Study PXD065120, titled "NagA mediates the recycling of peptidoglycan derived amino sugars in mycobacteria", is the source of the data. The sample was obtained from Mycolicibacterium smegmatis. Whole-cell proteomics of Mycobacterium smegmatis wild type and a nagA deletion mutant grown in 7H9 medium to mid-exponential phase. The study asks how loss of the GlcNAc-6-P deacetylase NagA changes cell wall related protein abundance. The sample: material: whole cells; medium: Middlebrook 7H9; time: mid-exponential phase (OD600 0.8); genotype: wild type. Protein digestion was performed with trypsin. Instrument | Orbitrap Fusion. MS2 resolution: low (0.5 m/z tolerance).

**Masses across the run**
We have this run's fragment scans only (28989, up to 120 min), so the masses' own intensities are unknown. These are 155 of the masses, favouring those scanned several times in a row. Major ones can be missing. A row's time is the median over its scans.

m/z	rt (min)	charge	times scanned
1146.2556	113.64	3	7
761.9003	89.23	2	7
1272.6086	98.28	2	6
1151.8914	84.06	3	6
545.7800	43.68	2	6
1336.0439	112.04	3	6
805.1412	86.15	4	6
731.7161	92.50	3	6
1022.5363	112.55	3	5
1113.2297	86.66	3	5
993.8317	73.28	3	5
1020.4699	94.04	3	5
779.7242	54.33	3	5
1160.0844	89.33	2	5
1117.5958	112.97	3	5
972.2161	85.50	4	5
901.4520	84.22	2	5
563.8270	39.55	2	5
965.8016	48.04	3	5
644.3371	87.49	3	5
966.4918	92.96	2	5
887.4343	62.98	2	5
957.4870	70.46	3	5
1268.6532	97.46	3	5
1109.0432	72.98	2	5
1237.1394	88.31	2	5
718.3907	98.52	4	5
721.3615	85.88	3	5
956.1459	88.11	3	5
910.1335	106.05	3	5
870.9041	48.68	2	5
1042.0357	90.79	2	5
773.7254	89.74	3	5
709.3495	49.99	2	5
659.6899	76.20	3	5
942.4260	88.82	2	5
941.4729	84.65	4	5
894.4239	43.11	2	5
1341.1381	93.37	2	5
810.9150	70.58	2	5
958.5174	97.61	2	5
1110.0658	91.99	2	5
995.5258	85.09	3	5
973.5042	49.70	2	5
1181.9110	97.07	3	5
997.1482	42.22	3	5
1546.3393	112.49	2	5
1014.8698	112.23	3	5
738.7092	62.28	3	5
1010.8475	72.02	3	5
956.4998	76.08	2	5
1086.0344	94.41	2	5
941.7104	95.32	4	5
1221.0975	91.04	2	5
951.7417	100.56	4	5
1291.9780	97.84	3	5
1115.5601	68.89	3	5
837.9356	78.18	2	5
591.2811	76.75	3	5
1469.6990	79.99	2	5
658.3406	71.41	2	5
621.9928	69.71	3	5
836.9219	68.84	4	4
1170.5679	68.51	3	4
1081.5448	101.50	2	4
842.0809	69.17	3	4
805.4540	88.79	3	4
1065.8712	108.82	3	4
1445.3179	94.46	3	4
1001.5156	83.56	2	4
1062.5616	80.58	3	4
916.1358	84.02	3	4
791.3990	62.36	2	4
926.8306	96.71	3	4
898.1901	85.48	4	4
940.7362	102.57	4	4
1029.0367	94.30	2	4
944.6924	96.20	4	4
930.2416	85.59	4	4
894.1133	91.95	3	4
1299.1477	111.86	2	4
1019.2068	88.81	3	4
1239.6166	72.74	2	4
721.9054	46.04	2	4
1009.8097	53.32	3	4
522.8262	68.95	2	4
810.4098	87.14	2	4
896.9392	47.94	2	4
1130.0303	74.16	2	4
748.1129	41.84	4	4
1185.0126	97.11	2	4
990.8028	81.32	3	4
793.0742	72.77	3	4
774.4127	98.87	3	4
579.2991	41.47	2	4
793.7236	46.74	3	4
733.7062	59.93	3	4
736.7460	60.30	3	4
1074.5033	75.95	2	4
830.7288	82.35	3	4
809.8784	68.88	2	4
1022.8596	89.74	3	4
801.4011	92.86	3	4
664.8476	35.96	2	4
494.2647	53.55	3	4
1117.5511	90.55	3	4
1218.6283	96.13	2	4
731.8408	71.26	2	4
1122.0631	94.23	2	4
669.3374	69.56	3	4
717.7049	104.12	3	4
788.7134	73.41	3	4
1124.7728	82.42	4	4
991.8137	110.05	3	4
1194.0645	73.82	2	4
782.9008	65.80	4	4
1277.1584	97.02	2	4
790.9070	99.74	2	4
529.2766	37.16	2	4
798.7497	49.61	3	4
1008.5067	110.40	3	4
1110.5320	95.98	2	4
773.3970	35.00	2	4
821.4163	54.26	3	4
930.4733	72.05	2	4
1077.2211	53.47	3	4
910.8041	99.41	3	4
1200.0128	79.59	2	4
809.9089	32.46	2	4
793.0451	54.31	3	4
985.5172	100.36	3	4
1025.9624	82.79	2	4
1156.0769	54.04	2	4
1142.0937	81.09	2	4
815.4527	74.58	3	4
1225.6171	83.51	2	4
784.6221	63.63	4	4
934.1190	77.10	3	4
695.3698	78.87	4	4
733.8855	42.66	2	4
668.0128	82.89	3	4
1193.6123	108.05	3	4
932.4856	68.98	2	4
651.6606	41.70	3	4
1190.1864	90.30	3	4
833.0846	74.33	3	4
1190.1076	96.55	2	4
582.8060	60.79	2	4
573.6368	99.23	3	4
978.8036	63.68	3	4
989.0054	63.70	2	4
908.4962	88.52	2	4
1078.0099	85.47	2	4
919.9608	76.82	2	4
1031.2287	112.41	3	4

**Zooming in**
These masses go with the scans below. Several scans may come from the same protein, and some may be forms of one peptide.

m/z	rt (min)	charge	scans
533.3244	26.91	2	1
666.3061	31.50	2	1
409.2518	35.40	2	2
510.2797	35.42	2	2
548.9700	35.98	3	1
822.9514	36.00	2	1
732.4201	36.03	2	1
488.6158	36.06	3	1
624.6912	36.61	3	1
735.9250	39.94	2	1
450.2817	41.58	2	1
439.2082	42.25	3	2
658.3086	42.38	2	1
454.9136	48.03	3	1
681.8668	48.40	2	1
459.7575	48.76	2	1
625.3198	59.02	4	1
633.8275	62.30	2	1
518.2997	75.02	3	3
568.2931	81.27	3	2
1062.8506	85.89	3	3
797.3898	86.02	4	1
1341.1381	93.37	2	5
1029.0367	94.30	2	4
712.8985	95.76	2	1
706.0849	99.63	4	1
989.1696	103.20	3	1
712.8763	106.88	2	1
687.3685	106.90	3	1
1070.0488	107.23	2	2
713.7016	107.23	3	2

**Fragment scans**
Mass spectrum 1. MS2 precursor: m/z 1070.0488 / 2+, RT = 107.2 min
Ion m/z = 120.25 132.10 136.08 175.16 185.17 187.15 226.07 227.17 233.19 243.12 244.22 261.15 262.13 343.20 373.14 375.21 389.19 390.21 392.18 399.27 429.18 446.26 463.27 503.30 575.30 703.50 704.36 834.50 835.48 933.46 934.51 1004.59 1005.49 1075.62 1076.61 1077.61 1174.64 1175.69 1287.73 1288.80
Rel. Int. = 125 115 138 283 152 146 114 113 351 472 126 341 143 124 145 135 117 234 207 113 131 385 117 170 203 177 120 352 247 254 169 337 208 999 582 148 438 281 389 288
Interpretation: IFNQYGELVAAVMQEGLTR [0.99]
From: Acyl-CoA thioesterase 2 (tesB, A0QWG9)
Peak assignments:
- immonium F, 120.25
- immonium Y, 136.08
- y1, 175.16
- a2, 233.19
- b2-H2O, 243.12
- b2, 261.15
- b3, 375.21
- y3, 389.19
- y4-NH3, 429.18
- y4, 446.26
- b4, 503.30
- y5, 575.30
- y6, 703.50
- y7, 834.50
- y8, 933.46
- y8 13C, 934.51
- y9, 1004.59
- y9 13C, 1005.49
- y10, 1075.62
- y10 13C, 1076.61
- y11, 1174.64
- y11 13C, 1175.69
- y12, 1287.73
- y12 13C, 1288.80

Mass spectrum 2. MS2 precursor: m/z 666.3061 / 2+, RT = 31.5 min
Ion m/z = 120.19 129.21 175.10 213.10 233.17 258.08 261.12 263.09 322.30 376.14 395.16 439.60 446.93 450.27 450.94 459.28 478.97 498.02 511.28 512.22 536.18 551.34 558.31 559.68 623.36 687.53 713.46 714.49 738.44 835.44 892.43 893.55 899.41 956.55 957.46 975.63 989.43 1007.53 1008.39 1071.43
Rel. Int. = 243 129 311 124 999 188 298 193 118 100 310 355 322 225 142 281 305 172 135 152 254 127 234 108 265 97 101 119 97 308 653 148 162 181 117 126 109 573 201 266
Interpretation: LFDGPDEVHM(ox)R [0.99]
From: Acyl-CoA dehydrogenase (MSMEG_0102, A0QNN0)
Peak assignments:
- immonium F, 120.19
- y1, 175.10
- a2, 233.17
- b2, 261.12
- y2, 322.30
- b3, 376.14
- y7^2, 450.27
- y3, 459.28
- y8^2, 478.97
- b5-H2O, 512.22
- y9^2, 536.18
- y4, 558.31
- y7, 899.41
- y8, 956.55
- y8 13C, 957.46
- y9, 1071.43

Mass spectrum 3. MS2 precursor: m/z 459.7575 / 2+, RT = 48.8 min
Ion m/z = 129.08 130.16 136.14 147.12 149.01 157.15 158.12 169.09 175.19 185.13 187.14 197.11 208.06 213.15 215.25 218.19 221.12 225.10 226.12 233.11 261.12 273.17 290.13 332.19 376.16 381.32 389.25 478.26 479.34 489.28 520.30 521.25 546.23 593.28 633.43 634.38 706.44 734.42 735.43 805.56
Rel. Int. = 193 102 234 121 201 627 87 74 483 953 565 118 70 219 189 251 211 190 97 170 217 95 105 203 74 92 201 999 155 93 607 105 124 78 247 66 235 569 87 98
Interpretation: ALTLMVDR [0.99]
From: Acyl-CoA dehydrogenase (MSMEG_0102, A0QNN0)
Peak assignments:
- a2 or y1-H2O, 157.15
- y1, 175.19
- b2, 185.13
- y2-NH3, 273.17
- y2, 290.13
- b4-H2O, 381.32
- y3, 389.25
- y4, 520.30
- y4 13C, 521.25
- y5, 633.43
- y5 13C, 634.38
- y6, 734.42
- y6 13C, 735.43

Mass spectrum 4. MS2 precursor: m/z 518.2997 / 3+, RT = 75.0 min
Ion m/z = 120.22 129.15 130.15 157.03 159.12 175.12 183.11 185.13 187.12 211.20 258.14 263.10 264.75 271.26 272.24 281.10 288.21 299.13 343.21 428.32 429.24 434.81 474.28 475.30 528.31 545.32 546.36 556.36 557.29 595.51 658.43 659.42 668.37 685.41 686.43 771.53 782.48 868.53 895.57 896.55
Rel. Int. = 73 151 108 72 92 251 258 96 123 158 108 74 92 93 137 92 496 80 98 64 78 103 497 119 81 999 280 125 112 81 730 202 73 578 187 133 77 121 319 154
Interpretation: KQWLEPLLAGEIR [0.99]
From: Acyl-CoA dehydrogenase (MSMEG_0102, A0QNN0)
Peak assignments:
- b2-H2O^2, 120.22
- b2^2, 129.15
- y1-H2O, 157.03
- immonium W, 159.12
- y1, 175.12
- y2-NH3, 271.26
- y2, 288.21
- b5^2, 343.21
- y8^2, 434.81
- y4, 474.28
- y4 13C, 475.30
- y5-NH3, 528.31
- y5, 545.32
- y5 13C, 546.36
- b4, 556.36
- y6, 658.43
- y6 13C, 659.42
- b5-NH3, 668.37
- b5, 685.41
- b5 13C, 686.43
- y7, 771.53
- b6, 782.48
- y8, 868.53
- b7, 895.57
- b7 13C, 896.55

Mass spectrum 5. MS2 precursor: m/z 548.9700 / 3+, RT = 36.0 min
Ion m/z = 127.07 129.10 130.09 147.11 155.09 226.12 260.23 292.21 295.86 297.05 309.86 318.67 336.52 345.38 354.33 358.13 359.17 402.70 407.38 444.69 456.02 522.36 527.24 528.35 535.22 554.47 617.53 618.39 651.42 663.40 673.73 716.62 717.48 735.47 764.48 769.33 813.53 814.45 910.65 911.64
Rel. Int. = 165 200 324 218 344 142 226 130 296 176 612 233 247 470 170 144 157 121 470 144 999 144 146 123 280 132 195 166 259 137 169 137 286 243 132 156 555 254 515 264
Interpretation: GPKDHTVPPVVEELK [0.99]
From: Acyl-CoA dehydrogenase (MSMEG_0102, A0QNN0)
Peak assignments:
- a2, 127.07
- y1-H2O, 129.10
- y1-NH3, 130.09
- y1, 147.11
- b2, 155.09
- y2, 260.23
- b6^2, 318.67
- y7^2, 407.38
- y8^2, 456.02
- b5, 535.22
- y5, 617.53
- b7, 735.47
- y7, 813.53
- y7 13C, 814.45
- y8, 910.65
- y8 13C, 911.64

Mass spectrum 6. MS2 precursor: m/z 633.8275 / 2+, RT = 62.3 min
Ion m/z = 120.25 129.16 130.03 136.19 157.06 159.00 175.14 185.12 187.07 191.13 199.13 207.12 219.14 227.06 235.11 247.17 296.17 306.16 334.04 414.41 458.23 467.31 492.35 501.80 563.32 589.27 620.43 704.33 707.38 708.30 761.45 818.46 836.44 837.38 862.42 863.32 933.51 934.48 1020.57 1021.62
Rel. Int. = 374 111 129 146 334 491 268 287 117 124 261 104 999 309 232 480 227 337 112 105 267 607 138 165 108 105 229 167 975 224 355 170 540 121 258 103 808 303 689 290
Interpretation: VFSPESGFLQR [0.99]
From: Acyl-CoA thioesterase 2 (tesB, A0QWG9)
Peak assignments:
- immonium F, 120.25
- y1-H2O, 157.06
- y1, 175.14
- a2, 219.14
- b2, 247.17
- a3, 306.16
- y8-H2O^2, 458.23
- y8^2, 467.31
- y9-H2O^2, 501.80
- y4, 563.32
- y5, 620.43
- b7, 704.33
- y6, 707.38
- y6 13C, 708.30
- y7-H2O, 818.46
- y7, 836.44
- y7 13C, 837.38
- y8, 933.51
- y8 13C, 934.48
- y9, 1020.57
- y9 13C, 1021.62

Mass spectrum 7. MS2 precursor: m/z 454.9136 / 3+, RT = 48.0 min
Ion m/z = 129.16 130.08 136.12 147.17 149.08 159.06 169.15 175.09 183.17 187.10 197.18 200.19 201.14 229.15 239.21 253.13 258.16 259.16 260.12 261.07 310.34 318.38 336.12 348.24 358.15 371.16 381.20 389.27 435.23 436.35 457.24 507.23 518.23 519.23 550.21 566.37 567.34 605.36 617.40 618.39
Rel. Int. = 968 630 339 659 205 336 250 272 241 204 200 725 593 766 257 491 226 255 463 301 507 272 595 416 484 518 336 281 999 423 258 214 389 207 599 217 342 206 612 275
Relative to scan 5, this peptide measures about 282.17 Da lighter. Shared peaks include that scan's y1, y2 and y5. Shifted by that mass: scan 5's b5 to 253.13 (b2 here).
Interpretation: DHTVPPVVEELK [0.99]
From: Acyl-CoA dehydrogenase (MSMEG_0102, A0QNN0)
Peak assignments:
- y1-H2O, 129.16
- y1, 147.17
- b2, 253.13
- y2, 260.12
- b3-H2O, 336.12
- y3, 389.27
- b4-H2O, 435.23
- y4, 518.23
- b5, 550.21
- y5, 617.40
- y5 13C, 618.39

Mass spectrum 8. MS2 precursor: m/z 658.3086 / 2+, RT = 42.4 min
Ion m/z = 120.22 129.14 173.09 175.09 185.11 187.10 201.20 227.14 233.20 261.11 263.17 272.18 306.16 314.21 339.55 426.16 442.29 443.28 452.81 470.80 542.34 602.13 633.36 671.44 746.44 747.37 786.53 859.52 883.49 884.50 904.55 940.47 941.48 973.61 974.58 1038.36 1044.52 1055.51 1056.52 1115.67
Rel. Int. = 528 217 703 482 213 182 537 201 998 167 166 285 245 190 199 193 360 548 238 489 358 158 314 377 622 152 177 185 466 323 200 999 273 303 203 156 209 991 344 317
Relative to scan 2, this peptide measures about 16.00 Da lighter. The peaks in common include scan 2's b2 and y1. Shifted by that mass, divided by the ion's charge: scan 2's y2 to 306.16, y3 to 443.28, y4 to 542.34, y7 to 883.49, y7^2 to 442.29.
Interpretation: LFDGPDEVHMR [0.99]
From: Acyl-CoA dehydrogenase (MSMEG_0102, A0QNN0)
Peak assignments:
- immonium F, 120.22
- y1, 175.09
- a2, 233.20
- b2, 261.11
- y2, 306.16
- y3-NH3, 426.16
- y7^2, 442.29
- y3, 443.28
- y8^2, 470.80
- y4, 542.34
- y10^2, 602.13
- y5, 671.44
- y6, 786.53
- y7, 883.49
- y7 13C, 884.50
- y8, 940.47
- y8 13C, 941.48
- y9, 1055.51
- y9 13C, 1056.52

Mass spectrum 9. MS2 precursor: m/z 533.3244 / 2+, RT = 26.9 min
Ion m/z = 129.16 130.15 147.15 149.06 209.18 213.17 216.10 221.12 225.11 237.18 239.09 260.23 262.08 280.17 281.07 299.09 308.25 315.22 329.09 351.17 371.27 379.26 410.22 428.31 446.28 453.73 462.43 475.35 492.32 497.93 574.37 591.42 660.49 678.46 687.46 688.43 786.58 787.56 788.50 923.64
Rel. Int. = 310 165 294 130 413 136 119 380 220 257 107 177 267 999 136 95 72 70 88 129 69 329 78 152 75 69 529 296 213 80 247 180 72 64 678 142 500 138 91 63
Interpretation: AAHVLVSQIK [0.99]
From: Acyl-CoA dehydrogenase (MSMEG_0102, A0QNN0)
Peak assignments:
- y1-H2O, 129.16
- y1, 147.15
- y2, 260.23
- b3-H2O, 262.08
- b3, 280.17
- a4, 351.17
- y3-NH3, 371.27
- b4, 379.26
- y8^2, 462.43
- y4, 475.35
- b5, 492.32
- y9^2, 497.93
- y5, 574.37
- b6, 591.42
- b7-H2O, 660.49
- b7, 678.46
- y6, 687.46
- y6 13C, 688.43
- y7, 786.58
- y7 13C, 787.56
- y8, 923.64

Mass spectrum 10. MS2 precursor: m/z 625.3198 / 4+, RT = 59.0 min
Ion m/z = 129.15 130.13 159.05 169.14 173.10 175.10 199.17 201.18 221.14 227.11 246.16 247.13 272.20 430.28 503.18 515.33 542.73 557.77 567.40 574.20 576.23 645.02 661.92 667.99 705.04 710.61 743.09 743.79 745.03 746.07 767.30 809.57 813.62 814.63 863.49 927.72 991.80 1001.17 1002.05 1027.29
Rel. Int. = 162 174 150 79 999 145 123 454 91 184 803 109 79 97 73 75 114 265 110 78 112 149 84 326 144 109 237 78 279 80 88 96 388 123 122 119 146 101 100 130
Interpretation: TVAPEFEVHSLHGYFLRPGDAR [0.99]
From: Acyl-CoA thioesterase 2 (tesB, A0QWG9)
Peak assignments:
- a2, 173.10
- y1, 175.10
- b2, 201.18
- y2, 246.16
- b3, 272.20
- y11^3, 430.28
- y5, 515.33
- y14^3, 542.73
- y11^2, 645.02
- y17^3, 667.99
- y19^3, 743.09
- y13^2, 745.03
- y14^2, 813.62
- y16^2, 927.72
- y17^2, 1001.17

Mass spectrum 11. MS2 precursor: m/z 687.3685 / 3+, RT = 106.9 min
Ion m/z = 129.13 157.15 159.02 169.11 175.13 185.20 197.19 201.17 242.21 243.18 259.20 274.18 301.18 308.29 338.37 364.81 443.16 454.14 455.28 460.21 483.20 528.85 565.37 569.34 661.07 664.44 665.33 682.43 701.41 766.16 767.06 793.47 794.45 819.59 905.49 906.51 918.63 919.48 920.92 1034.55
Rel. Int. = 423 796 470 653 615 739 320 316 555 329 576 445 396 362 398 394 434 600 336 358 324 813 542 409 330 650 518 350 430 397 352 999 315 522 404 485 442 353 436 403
Interpretation: AIEEILDLEQLEVNIYR [0.99]
From: Acyl-CoA thioesterase 2 (tesB, A0QWG9)
Peak assignments:
- a2 or y1-H2O, 157.15
- y1, 175.13
- b2, 185.20
- y2, 338.37
- y4, 565.37
- y5, 664.44
- y6, 793.47
- y6 13C, 794.45
- y7, 906.51
- y8, 1034.55

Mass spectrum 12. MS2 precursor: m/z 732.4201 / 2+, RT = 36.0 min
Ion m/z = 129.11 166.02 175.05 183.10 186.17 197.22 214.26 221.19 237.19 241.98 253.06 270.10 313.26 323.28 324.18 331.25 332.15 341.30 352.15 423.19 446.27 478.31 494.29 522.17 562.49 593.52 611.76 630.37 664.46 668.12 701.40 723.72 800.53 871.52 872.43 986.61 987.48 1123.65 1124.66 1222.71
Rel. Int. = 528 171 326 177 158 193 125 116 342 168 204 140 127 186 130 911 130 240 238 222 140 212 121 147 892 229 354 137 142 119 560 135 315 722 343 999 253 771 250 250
Interpretation: KIVHDAVAAIDGVR [0.99]
From: R3H domain-containing protein (MSMEG_6941, A0R7J6)
Peak assignments:
- y1, 175.05
- a2, 214.26
- a3 or y3-H2O, 313.26
- b3-H2O, 323.28
- y3, 331.25
- b3, 341.30
- y4, 446.27
- b4, 478.31
- y11^2, 562.49
- b5, 593.52
- y12^2, 611.76
- y6, 630.37
- b6, 664.46
- y7, 701.40
- parent-H2O^2, 723.72
- y8, 800.53
- y9, 871.52
- y9 13C, 872.43
- y10, 986.61
- y10 13C, 987.48
- y11, 1123.65
- y11 13C, 1124.66
- y12, 1222.71

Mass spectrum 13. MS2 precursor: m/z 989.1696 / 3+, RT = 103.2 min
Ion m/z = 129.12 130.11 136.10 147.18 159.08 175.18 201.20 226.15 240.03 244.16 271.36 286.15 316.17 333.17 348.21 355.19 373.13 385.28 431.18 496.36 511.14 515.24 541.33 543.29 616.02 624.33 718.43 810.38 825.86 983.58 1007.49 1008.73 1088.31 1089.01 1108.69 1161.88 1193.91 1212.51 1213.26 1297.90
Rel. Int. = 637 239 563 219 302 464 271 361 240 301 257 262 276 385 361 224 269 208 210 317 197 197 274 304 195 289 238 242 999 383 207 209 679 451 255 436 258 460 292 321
Interpretation: DKEGLTFPLLSDPDRSVLTAWGAYGEK [0.90]
From: thioredoxin-dependent peroxiredoxin (MSMEG_4753, A0R1H3)
Peak assignments:
- y1-H2O, 129.12
- immonium Y, 136.10
- y1, 147.18
- immonium W, 159.08
- b2-H2O, 226.15
- b2, 244.16
- y3-NH3, 316.17
- y3, 333.17
- b3-H2O, 355.19
- b3, 373.13
- y4, 496.36
- a5, 515.24
- b5, 543.29
- y6, 624.33
- y7, 810.38
- y15^2, 825.86
- y20^2, 1088.31
- y21^2, 1161.88
- y22^2, 1212.51

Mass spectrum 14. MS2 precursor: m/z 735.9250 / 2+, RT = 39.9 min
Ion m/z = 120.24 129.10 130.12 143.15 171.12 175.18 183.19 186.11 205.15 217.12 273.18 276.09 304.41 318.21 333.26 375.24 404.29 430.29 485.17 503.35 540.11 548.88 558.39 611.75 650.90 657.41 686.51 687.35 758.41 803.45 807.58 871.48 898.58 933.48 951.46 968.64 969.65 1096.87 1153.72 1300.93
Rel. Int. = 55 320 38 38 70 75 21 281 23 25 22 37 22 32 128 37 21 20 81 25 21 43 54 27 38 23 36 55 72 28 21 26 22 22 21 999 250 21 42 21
Interpretation: VAFGKPLAEQGVVR [0.99]
From: Acyl-CoA dehydrogenase (MSMEG_0102, A0QNN0)
Peak assignments:
- immonium F, 120.24
- a2, 143.15
- b2, 171.12
- y1, 175.18
- b3, 318.21
- b4, 375.24
- y4, 430.29
- b5-H2O or y9^2, 485.17
- b5, 503.35
- y10^2, 548.88
- y5, 558.39
- y12^2, 650.90
- y13^2, 686.51
- y6, 687.35
- y7, 758.41
- y8, 871.48
- y9-NH3, 951.46
- y9, 968.64
- y9 13C, 969.65
- y11, 1153.72

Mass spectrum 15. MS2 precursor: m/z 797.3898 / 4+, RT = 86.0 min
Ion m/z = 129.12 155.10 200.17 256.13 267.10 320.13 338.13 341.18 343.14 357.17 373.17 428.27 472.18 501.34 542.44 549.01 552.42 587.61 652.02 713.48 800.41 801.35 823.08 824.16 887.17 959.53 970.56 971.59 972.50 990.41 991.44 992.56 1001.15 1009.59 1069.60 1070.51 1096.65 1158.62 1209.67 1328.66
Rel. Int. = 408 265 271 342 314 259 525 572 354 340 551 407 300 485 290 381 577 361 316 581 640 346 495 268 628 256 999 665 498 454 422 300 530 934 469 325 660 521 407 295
Interpretation: QAC(cam)DFRDNLAELNDAGLDVVGISPDKPEK [0.90]
From: thioredoxin-dependent peroxiredoxin (MSMEG_4753, A0R1H3)
Peak assignments:
- y1-H2O, 129.12
- b2, 200.17
- b3-NH3, 343.14
- y6^2, 357.17
- y3, 373.17
- y4, 501.34
- y6, 713.48
- y7, 800.41
- y7 13C, 801.35
- y9, 970.56
- y9 13C, 971.59
- b18-H2O^2, 1001.15
- y10, 1069.60
- y10 13C, 1070.51

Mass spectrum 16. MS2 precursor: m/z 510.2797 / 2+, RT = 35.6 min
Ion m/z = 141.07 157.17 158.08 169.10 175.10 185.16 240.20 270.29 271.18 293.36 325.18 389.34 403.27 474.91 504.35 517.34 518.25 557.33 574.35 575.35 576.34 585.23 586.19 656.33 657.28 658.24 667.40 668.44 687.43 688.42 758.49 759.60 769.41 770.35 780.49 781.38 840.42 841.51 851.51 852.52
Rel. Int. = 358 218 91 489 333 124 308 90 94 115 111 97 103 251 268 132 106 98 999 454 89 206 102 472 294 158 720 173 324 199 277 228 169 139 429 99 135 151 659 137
Interpretation: APAIYTVER [0.99]
From: Acyl-CoA thioesterase 2 (tesB, A0QWG9)
Peak assignments:
- a2, 141.07
- y1-H2O, 157.17
- b2, 169.10
- y1, 175.10
- b3, 240.20
- y3, 403.27
- y8^2, 474.91
- y4, 504.35
- y5, 667.40
- y5 13C, 668.44
- y6, 780.49
- y6 13C, 781.38
- y7, 851.51
- y7 13C, 852.52

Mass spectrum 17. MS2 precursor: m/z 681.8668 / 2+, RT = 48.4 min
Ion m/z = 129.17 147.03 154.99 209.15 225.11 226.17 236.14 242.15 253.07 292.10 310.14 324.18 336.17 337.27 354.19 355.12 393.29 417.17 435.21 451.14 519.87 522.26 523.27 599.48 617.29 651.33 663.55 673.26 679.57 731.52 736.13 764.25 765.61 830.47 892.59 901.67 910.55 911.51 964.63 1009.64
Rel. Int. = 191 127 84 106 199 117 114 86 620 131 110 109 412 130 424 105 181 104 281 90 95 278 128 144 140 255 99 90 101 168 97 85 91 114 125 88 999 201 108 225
Same neutral mass as scan 7, in a different charge state and at about the same time. Recurring here: scan 7's b2, y1 and y5.
Interpretation: DHTVPPVVEELK [0.99]
From: Acyl-CoA dehydrogenase (MSMEG_0102, A0QNN0)
Peak assignments:
- y1-H2O, 129.17
- y1, 147.03
- a2, 225.11
- y2-H2O, 242.15
- b2, 253.07
- b6^2, 324.18
- b3-H2O, 336.17
- b3, 354.19
- b3 13C, 355.12
- b4-H2O, 435.21
- a5, 522.26
- y5, 617.29
- y8, 910.55
- y8 13C, 911.51
- y9, 1009.64

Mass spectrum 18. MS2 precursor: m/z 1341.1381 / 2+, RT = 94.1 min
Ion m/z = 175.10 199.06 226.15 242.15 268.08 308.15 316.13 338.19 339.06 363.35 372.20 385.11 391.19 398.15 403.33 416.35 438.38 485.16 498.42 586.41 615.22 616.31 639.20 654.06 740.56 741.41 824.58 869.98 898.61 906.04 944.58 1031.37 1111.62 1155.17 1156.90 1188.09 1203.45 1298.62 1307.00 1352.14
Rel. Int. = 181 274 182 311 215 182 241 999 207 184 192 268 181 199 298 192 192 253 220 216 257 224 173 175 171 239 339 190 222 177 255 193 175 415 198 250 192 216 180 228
Interpretation: LQAGDTAPAFSLPDADGNTVSLSDYR [0.90]
From: thioredoxin-dependent peroxiredoxin (MSMEG_4753, A0R1H3)
Peak assignments:
- y1, 175.10
- b2, 242.15
- y2, 338.19
- b5, 485.16
- b6, 586.41
- b7-H2O, 639.20
- y6, 740.56
- a10, 944.58
- a11, 1031.37
- y10, 1111.62
- y22^2, 1156.90

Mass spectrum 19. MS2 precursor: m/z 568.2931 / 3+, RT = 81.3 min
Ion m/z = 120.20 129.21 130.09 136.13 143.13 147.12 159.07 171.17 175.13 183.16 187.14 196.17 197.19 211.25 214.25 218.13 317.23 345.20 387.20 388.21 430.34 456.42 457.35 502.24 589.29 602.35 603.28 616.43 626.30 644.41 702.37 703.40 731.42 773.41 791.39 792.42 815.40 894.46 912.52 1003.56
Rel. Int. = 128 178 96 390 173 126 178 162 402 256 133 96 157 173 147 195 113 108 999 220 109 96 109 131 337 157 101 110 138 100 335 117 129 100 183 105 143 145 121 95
Interpretation: DKEGLTFPLLSDPDR [0.99]
From: thioredoxin-dependent peroxiredoxin (MSMEG_4753, A0R1H3)
Peak assignments:
- immonium F, 120.20
- y1, 175.13
- b3^2, 187.14
- a3, 345.20
- y3, 387.20
- y3 13C, 388.21
- b4, 430.34
- y4, 502.24
- y5, 589.29
- b6-H2O, 626.30
- b6, 644.41
- y6, 702.37
- y6 13C, 703.40
- b7-H2O, 773.41
- b7, 791.39
- b7 13C, 792.42
- y7, 815.40
- y8-H2O, 894.46
- y8, 912.52

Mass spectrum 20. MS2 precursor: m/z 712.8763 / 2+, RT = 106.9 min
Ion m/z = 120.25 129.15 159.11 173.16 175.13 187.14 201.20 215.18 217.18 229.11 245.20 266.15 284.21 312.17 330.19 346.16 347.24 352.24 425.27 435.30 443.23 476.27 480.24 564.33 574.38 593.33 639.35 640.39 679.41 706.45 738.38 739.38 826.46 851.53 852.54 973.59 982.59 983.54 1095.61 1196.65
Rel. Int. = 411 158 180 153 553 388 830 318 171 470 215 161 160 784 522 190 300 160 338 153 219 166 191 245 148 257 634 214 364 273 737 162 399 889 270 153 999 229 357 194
Interpretation: DLTLMLVYEATR [0.99]
From: Uracil phosphoribosyltransferase (upp, A0QT32)
Peak assignments:
- y1, 175.13
- a2, 201.20
- b2, 229.11
- b3-H2O, 312.17
- b3, 330.19
- y3, 347.24
- b4-H2O, 425.27
- b4, 443.23
- y4, 476.27
- b5, 574.38
- y5, 639.35
- y5 13C, 640.39
- y6, 738.38
- y6 13C, 739.38
- y7, 851.53
- y7 13C, 852.54
- y8, 982.59
- y8 13C, 983.54
- y9, 1095.61
- y10, 1196.65

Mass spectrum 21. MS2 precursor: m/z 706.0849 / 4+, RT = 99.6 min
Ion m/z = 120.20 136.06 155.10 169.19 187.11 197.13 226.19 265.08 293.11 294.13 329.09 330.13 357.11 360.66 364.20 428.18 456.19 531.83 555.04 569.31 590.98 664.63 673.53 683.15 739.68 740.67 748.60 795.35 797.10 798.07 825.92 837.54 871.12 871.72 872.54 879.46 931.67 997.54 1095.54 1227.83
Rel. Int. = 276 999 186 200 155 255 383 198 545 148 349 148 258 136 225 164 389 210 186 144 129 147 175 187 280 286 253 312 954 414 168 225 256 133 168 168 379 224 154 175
Interpretation: LTDFMVEFVFPAEAEYHAYREEK [0.60]
From: Acyl-CoA dehydrogenase (MSMEG_0102, A0QNN0), if the peptide is right
Peak assignments:
- immonium F, 120.20
- immonium Y, 136.06
- a2, 187.11
- b2-H2O, 197.13
- y13^3, 531.83
- y12^2, 748.60
- y6, 795.35
- y13^2, 797.10
- y8, 1095.54

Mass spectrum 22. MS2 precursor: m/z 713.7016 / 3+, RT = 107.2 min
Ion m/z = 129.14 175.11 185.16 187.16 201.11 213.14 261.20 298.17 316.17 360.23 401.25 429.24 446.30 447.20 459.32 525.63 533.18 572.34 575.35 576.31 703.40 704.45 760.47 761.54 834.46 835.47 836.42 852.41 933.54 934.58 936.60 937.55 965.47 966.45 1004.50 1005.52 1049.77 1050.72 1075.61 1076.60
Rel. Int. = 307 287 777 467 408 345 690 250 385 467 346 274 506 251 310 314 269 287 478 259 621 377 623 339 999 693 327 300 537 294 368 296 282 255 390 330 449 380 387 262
The same neutral mass as scan 1, at another charge and at about the same time. Recurring here: that scan's y1, y4, y5, y6, y7, y8, y9 and y10.
Interpretation: IFNQYGELVAAVMQEGLTR [0.99]
From: Acyl-CoA thioesterase 2 (tesB, A0QWG9)
Peak assignments:
- y1, 175.11
- b2, 261.20
- y4-NH3, 429.24
- y4, 446.30
- b9^2, 533.18
- y5, 575.35
- y6, 703.40
- y7, 834.46
- y7 13C, 835.47
- b7, 852.41
- y8, 933.54
- y8 13C, 934.58
- b8, 965.47
- y9, 1004.50
- y10, 1075.61
- y10 13C, 1076.60

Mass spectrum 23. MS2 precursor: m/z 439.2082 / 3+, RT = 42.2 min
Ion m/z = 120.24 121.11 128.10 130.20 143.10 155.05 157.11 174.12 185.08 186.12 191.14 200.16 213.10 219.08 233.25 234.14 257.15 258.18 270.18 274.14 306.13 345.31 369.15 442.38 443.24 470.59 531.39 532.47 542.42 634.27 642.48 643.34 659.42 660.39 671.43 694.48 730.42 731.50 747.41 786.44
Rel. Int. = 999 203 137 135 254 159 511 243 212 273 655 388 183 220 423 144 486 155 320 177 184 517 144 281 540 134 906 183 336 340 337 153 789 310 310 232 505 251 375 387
Same neutral mass as scan 8, in a different charge state and at about the same time. Recurring here: scan 8's y2, y3, y4, y5, y6, y7^2 and y8^2.
Interpretation: LFDGPDEVHMR [0.99]
From: Acyl-CoA dehydrogenase (MSMEG_0102, A0QNN0)
Peak assignments:
- immonium F, 120.24
- y1-H2O, 157.11
- a2, 233.25
- y2, 306.13
- y7^2, 442.38
- y3, 443.24
- y8^2, 470.59
- y4, 542.42
- y5, 671.43
- y6, 786.44

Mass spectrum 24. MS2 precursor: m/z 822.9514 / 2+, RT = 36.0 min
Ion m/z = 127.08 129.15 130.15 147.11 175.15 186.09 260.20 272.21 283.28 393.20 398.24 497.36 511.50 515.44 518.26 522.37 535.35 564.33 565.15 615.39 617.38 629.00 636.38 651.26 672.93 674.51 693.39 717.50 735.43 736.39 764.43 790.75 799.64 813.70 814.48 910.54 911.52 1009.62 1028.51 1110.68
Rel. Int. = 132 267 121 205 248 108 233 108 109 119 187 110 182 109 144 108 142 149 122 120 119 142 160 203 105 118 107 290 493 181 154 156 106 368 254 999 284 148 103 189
The same neutral mass as scan 5, in a different charge state and at about the same time. The peaks in common include that scan's b5, b7, y1, y2, y5 and y8.
Interpretation: GPKDHTVPPVVEELK [0.99]
From: Acyl-CoA dehydrogenase (MSMEG_0102, A0QNN0)
Peak assignments:
- a2, 127.08
- y1-H2O, 129.15
- y1, 147.11
- y2, 260.20
- b3, 283.28
- b4, 398.24
- b5-NH3 or y4, 518.26
- b5, 535.35
- b11^2, 564.33
- y5, 617.38
- b12^2, 629.00
- b6, 636.38
- b13^2, 693.39
- b7, 735.43
- b7 13C, 736.39
- y8, 910.54
- y9, 1009.62
- b10, 1028.51
- y10, 1110.68

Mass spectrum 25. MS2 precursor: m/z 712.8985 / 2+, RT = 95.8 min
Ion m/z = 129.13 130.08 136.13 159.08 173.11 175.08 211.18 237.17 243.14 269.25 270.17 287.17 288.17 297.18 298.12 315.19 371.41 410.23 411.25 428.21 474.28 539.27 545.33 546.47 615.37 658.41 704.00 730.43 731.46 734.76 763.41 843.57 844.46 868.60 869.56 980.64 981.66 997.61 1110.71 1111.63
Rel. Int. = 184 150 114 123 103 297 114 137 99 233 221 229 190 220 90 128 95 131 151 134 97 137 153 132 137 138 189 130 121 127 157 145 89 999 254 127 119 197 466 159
Compared with scan 4, this peptide measures about 128.09 Da lighter. Shared peaks include that scan's y1, y4, y5, y6 and y8. Shifted by that mass: scan 4's b4 to 428.21 (b3 here).
Interpretation: QWLEPLLAGEIR [0.99]
From: Acyl-CoA dehydrogenase (MSMEG_0102, A0QNN0)
Peak assignments:
- immonium W, 159.08
- y1, 175.08
- a2, 287.17
- b2-H2O, 297.18
- b2, 315.19
- b3-H2O, 410.23
- b3-NH3, 411.25
- b3, 428.21
- y4, 474.28
- b4-H2O, 539.27
- y5, 545.33
- y6, 658.41
- parent-H2O^2, 704.00
- y8, 868.60
- y8 13C, 869.56
- y9, 997.61
- y10, 1110.71
- y10 13C, 1111.63

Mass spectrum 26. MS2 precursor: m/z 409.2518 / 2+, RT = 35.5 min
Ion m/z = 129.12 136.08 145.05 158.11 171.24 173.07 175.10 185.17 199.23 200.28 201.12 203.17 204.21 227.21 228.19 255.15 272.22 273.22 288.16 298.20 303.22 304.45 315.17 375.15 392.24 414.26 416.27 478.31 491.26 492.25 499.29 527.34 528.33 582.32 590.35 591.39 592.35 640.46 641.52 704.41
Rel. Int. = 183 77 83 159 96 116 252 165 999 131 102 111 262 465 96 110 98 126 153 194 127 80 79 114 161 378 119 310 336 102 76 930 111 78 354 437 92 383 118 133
Interpretation: ILIVM(ox)GR [0.85]; alternatively LLLGM(ox)VR [0.10]
The fragments do not clearly separate these candidates.
From: Acyl-CoA dehydrogenase (MSMEG_0102, A0QNN0)
Peak assignments (top candidate):
- y1-NH3, 158.11
- y1, 175.10
- a2, 199.23
- b2, 227.21
- y4, 478.31
- y5, 591.39
- y5 13C, 592.35
- y6, 704.41

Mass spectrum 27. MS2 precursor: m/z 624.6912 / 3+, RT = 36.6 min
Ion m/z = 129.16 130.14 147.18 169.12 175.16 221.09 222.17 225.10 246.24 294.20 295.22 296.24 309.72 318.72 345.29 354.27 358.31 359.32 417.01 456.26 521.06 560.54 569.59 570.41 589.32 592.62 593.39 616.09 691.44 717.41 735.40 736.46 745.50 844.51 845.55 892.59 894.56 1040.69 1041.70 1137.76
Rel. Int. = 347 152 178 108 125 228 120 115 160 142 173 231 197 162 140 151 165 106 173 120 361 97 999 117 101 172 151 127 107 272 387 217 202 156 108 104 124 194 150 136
Compared with scan 24, this peptide measures about 227.16 Da heavier. The peaks in common include scan 24's b7 and y1. Moved by the same mass: scan 24's y5 to 844.51 (y7 here), y8 to 1137.76 (y10 here).
Interpretation: GPKDHTVPPVVEELKVK [0.99]
From: Acyl-CoA dehydrogenase (MSMEG_0102, A0QNN0)
Peak assignments:
- y1-H2O, 129.16
- y1, 147.18
- y2, 246.24
- b6^2, 318.72
- b8^2, 417.01
- b9-H2O^2, 456.26
- y9^2, 521.06
- y10-H2O^2, 560.54
- y10^2, 569.59
- b7-H2O, 717.41
- b7, 735.40
- b7 13C, 736.46
- y6, 745.50
- y7, 844.51
- y7 13C, 845.55
- y9, 1040.69
- y9 13C, 1041.70
- y10, 1137.76

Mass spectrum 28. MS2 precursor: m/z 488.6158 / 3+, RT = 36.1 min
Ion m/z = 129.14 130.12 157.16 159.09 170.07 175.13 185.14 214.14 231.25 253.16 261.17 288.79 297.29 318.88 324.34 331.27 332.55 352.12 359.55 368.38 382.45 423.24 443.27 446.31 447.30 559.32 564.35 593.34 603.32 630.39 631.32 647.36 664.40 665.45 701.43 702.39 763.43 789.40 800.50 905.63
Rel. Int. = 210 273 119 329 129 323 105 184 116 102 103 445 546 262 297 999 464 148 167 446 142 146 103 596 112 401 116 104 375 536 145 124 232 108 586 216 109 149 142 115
The same neutral mass as scan 12, at another charge and at about the same time. The peaks in common include that scan's b5, b6, y1, y3, y4, y6, y7 and y8.
Interpretation: KIVHDAVAAIDGVR [0.99]
From: R3H domain-containing protein (MSMEG_6941, A0R7J6)
Peak assignments:
- y1-H2O, 157.16
- y1, 175.13
- a2, 214.14
- b5^2, 297.29
- y3, 331.27
- b7^2, 382.45
- y4, 446.31
- y4 13C, 447.30
- y5, 559.32
- b5, 593.34
- y6, 630.39
- y6 13C, 631.32
- b6-NH3, 647.36
- b6, 664.40
- b6 13C, 665.45
- y7, 701.43
- y7 13C, 702.39
- b7, 763.43
- y8, 800.50
- b9, 905.63

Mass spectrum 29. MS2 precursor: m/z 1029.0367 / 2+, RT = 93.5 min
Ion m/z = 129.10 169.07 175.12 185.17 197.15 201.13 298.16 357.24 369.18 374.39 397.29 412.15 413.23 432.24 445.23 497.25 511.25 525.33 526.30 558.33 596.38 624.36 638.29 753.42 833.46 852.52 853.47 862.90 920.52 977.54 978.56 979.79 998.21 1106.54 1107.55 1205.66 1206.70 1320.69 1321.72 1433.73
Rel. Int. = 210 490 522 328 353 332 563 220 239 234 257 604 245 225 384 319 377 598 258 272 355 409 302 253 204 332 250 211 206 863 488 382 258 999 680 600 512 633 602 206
Interpretation: VPAENLLDVEGSGFAIAQAR [0.99]
From: Acyl-CoA dehydrogenase (MSMEG_0102, A0QNN0)
Peak assignments:
- a2, 169.07
- y1, 175.12
- b2, 197.15
- y3-NH3, 357.24
- a4, 369.18
- y3, 374.39
- b4, 397.29
- y4, 445.23
- b5, 511.25
- y5, 558.33
- a6, 596.38
- b6, 624.36
- y8, 833.46
- b8, 852.52
- y9, 920.52
- y10, 977.54
- y10 13C, 978.56
- y11, 1106.54
- y11 13C, 1107.55
- y12, 1205.66
- y12 13C, 1206.70
- y13, 1320.69
- y13 13C, 1321.72
- y14, 1433.73

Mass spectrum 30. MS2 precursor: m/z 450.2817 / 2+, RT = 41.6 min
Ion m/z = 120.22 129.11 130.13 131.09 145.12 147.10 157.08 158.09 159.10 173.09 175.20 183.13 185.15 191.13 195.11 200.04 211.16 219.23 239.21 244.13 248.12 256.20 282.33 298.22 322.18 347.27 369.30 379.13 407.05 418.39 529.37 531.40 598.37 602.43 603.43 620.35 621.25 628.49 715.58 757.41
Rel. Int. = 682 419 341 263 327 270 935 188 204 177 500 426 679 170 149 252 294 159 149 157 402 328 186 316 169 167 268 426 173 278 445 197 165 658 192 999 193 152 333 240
Interpretation: SPLALAVTK [0.99]
From: Acyl-CoA dehydrogenase (MSMEG_0102, A0QNN0)
Peak assignments:
- y1-H2O, 129.11
- y1, 147.10
- a2, 157.08
- b2, 185.15
- y2, 248.12
- b3, 298.22
- y3, 347.27
- b4, 369.30
- y8^2, 407.05
- y4, 418.39
- y5, 531.40
- y6, 602.43
- y6 13C, 603.43
- y7, 715.58

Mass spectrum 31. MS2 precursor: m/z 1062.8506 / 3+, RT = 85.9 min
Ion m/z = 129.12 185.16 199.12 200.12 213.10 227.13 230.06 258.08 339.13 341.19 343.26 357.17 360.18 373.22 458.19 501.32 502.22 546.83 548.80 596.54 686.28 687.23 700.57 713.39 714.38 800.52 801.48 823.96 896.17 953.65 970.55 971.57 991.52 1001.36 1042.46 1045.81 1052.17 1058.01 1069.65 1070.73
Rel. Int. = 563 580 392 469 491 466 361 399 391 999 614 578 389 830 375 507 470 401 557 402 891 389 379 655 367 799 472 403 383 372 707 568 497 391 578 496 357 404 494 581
Same neutral mass as scan 15, at another charge and at about the same time. Recurring here: that scan's b2, y3, y4, y6, y7, y9 and y10.
Interpretation: QAC(cam)DFRDNLAELNDAGLDVVGISPDKPEK [0.90]
From: thioredoxin-dependent peroxiredoxin (MSMEG_4753, A0R1H3)
Peak assignments:
- y1-H2O, 129.12
- b2, 200.12
- b3, 360.18
- y3, 373.22
- y4, 501.32
- b10^2, 596.54
- y6, 713.39
- y6 13C, 714.38
- y7, 800.52
- y7 13C, 801.48
- b16^2, 896.17
- y9, 970.55
- y10, 1069.65

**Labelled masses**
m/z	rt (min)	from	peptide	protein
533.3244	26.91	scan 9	AAHVLVSQIK	Acyl-CoA dehydrogenase (A0QNN0)
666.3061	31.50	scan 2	LFDGPDEVHM(ox)R	Acyl-CoA dehydrogenase (A0QNN0)
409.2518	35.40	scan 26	ILIVM(ox)GR	Acyl-CoA dehydrogenase (A0QNN0)
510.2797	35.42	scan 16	APAIYTVER	tesB
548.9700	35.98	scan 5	GPKDHTVPPVVEELK	Acyl-CoA dehydrogenase (A0QNN0)
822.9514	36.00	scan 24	GPKDHTVPPVVEELK	Acyl-CoA dehydrogenase (A0QNN0)
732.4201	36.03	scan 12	KIVHDAVAAIDGVR	R3H domain-containing protein (A0R7J6)
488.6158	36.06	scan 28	KIVHDAVAAIDGVR	R3H domain-containing protein (A0R7J6)
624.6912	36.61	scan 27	GPKDHTVPPVVEELKVK	Acyl-CoA dehydrogenase (A0QNN0)
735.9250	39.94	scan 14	VAFGKPLAEQGVVR	Acyl-CoA dehydrogenase (A0QNN0)
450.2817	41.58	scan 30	SPLALAVTK	Acyl-CoA dehydrogenase (A0QNN0)
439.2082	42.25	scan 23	LFDGPDEVHMR	Acyl-CoA dehydrogenase (A0QNN0)
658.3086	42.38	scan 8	LFDGPDEVHMR	Acyl-CoA dehydrogenase (A0QNN0)
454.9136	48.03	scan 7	DHTVPPVVEELK	Acyl-CoA dehydrogenase (A0QNN0)
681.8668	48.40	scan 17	DHTVPPVVEELK	Acyl-CoA dehydrogenase (A0QNN0)
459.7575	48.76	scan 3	ALTLMVDR	Acyl-CoA dehydrogenase (A0QNN0)
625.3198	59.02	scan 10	TVAPEFEVHSLHGYFLRPGDAR	tesB
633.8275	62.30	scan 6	VFSPESGFLQR	tesB
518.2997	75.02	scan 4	KQWLEPLLAGEIR	Acyl-CoA dehydrogenase (A0QNN0)
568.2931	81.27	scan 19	DKEGLTFPLLSDPDR	thioredoxin-dependent peroxiredoxin (A0R1H3)
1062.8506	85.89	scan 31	QAC(cam)DFRDNLAELNDAGLDVVGISPDKPEK	thioredoxin-dependent peroxiredoxin (A0R1H3)
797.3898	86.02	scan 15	QAC(cam)DFRDNLAELNDAGLDVVGISPDKPEK	thioredoxin-dependent peroxiredoxin (A0R1H3)
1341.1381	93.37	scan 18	LQAGDTAPAFSLPDADGNTVSLSDYR	thioredoxin-dependent peroxiredoxin (A0R1H3)
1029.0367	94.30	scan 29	VPAENLLDVEGSGFAIAQAR	Acyl-CoA dehydrogenase (A0QNN0)
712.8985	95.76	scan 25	QWLEPLLAGEIR	Acyl-CoA dehydrogenase (A0QNN0)
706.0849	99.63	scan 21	LTDFMVEFVFPAEAEYHAYREEK (uncertain)	Acyl-CoA dehydrogenase (A0QNN0), if the peptide is right
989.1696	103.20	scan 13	DKEGLTFPLLSDPDRSVLTAWGAYGEK	thioredoxin-dependent peroxiredoxin (A0R1H3)
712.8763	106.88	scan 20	DLTLMLVYEATR	upp
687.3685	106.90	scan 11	AIEEILDLEQLEVNIYR	tesB
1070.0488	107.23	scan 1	IFNQYGELVAAVMQEGLTR	tesB
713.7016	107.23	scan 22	IFNQYGELVAAVMQEGLTR	tesB

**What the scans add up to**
- Scans 1, 6, 10, 11, 16 and 22: 5 peptides of Acyl-CoA thioesterase 2 (tesB, A0QWG9). These scans cover residues 2-18, 21-31, 48-78 and 253-271 of its 283 residues.
- Scans 2, 3, 4, 5, 7, 8, 9, 14, 17, 23, 24, 25, 26, 27, 29 and 30: 12 peptides of Acyl-CoA dehydrogenase (MSMEG_0102, A0QNN0). These scans cover residues 42-58, 121-133, 181-187, 237-256, 275-282, 287-300, 331-340, 381-391 and 403-411 of its 411 residues. Scan 21 may belong here too.
- Scans 13, 15, 18, 19 and 31: 4 peptides of thioredoxin-dependent peroxiredoxin (MSMEG_4753, A0R1H3). These scans cover residues 7-32, 52-80 and 86-112 of its 157 residues.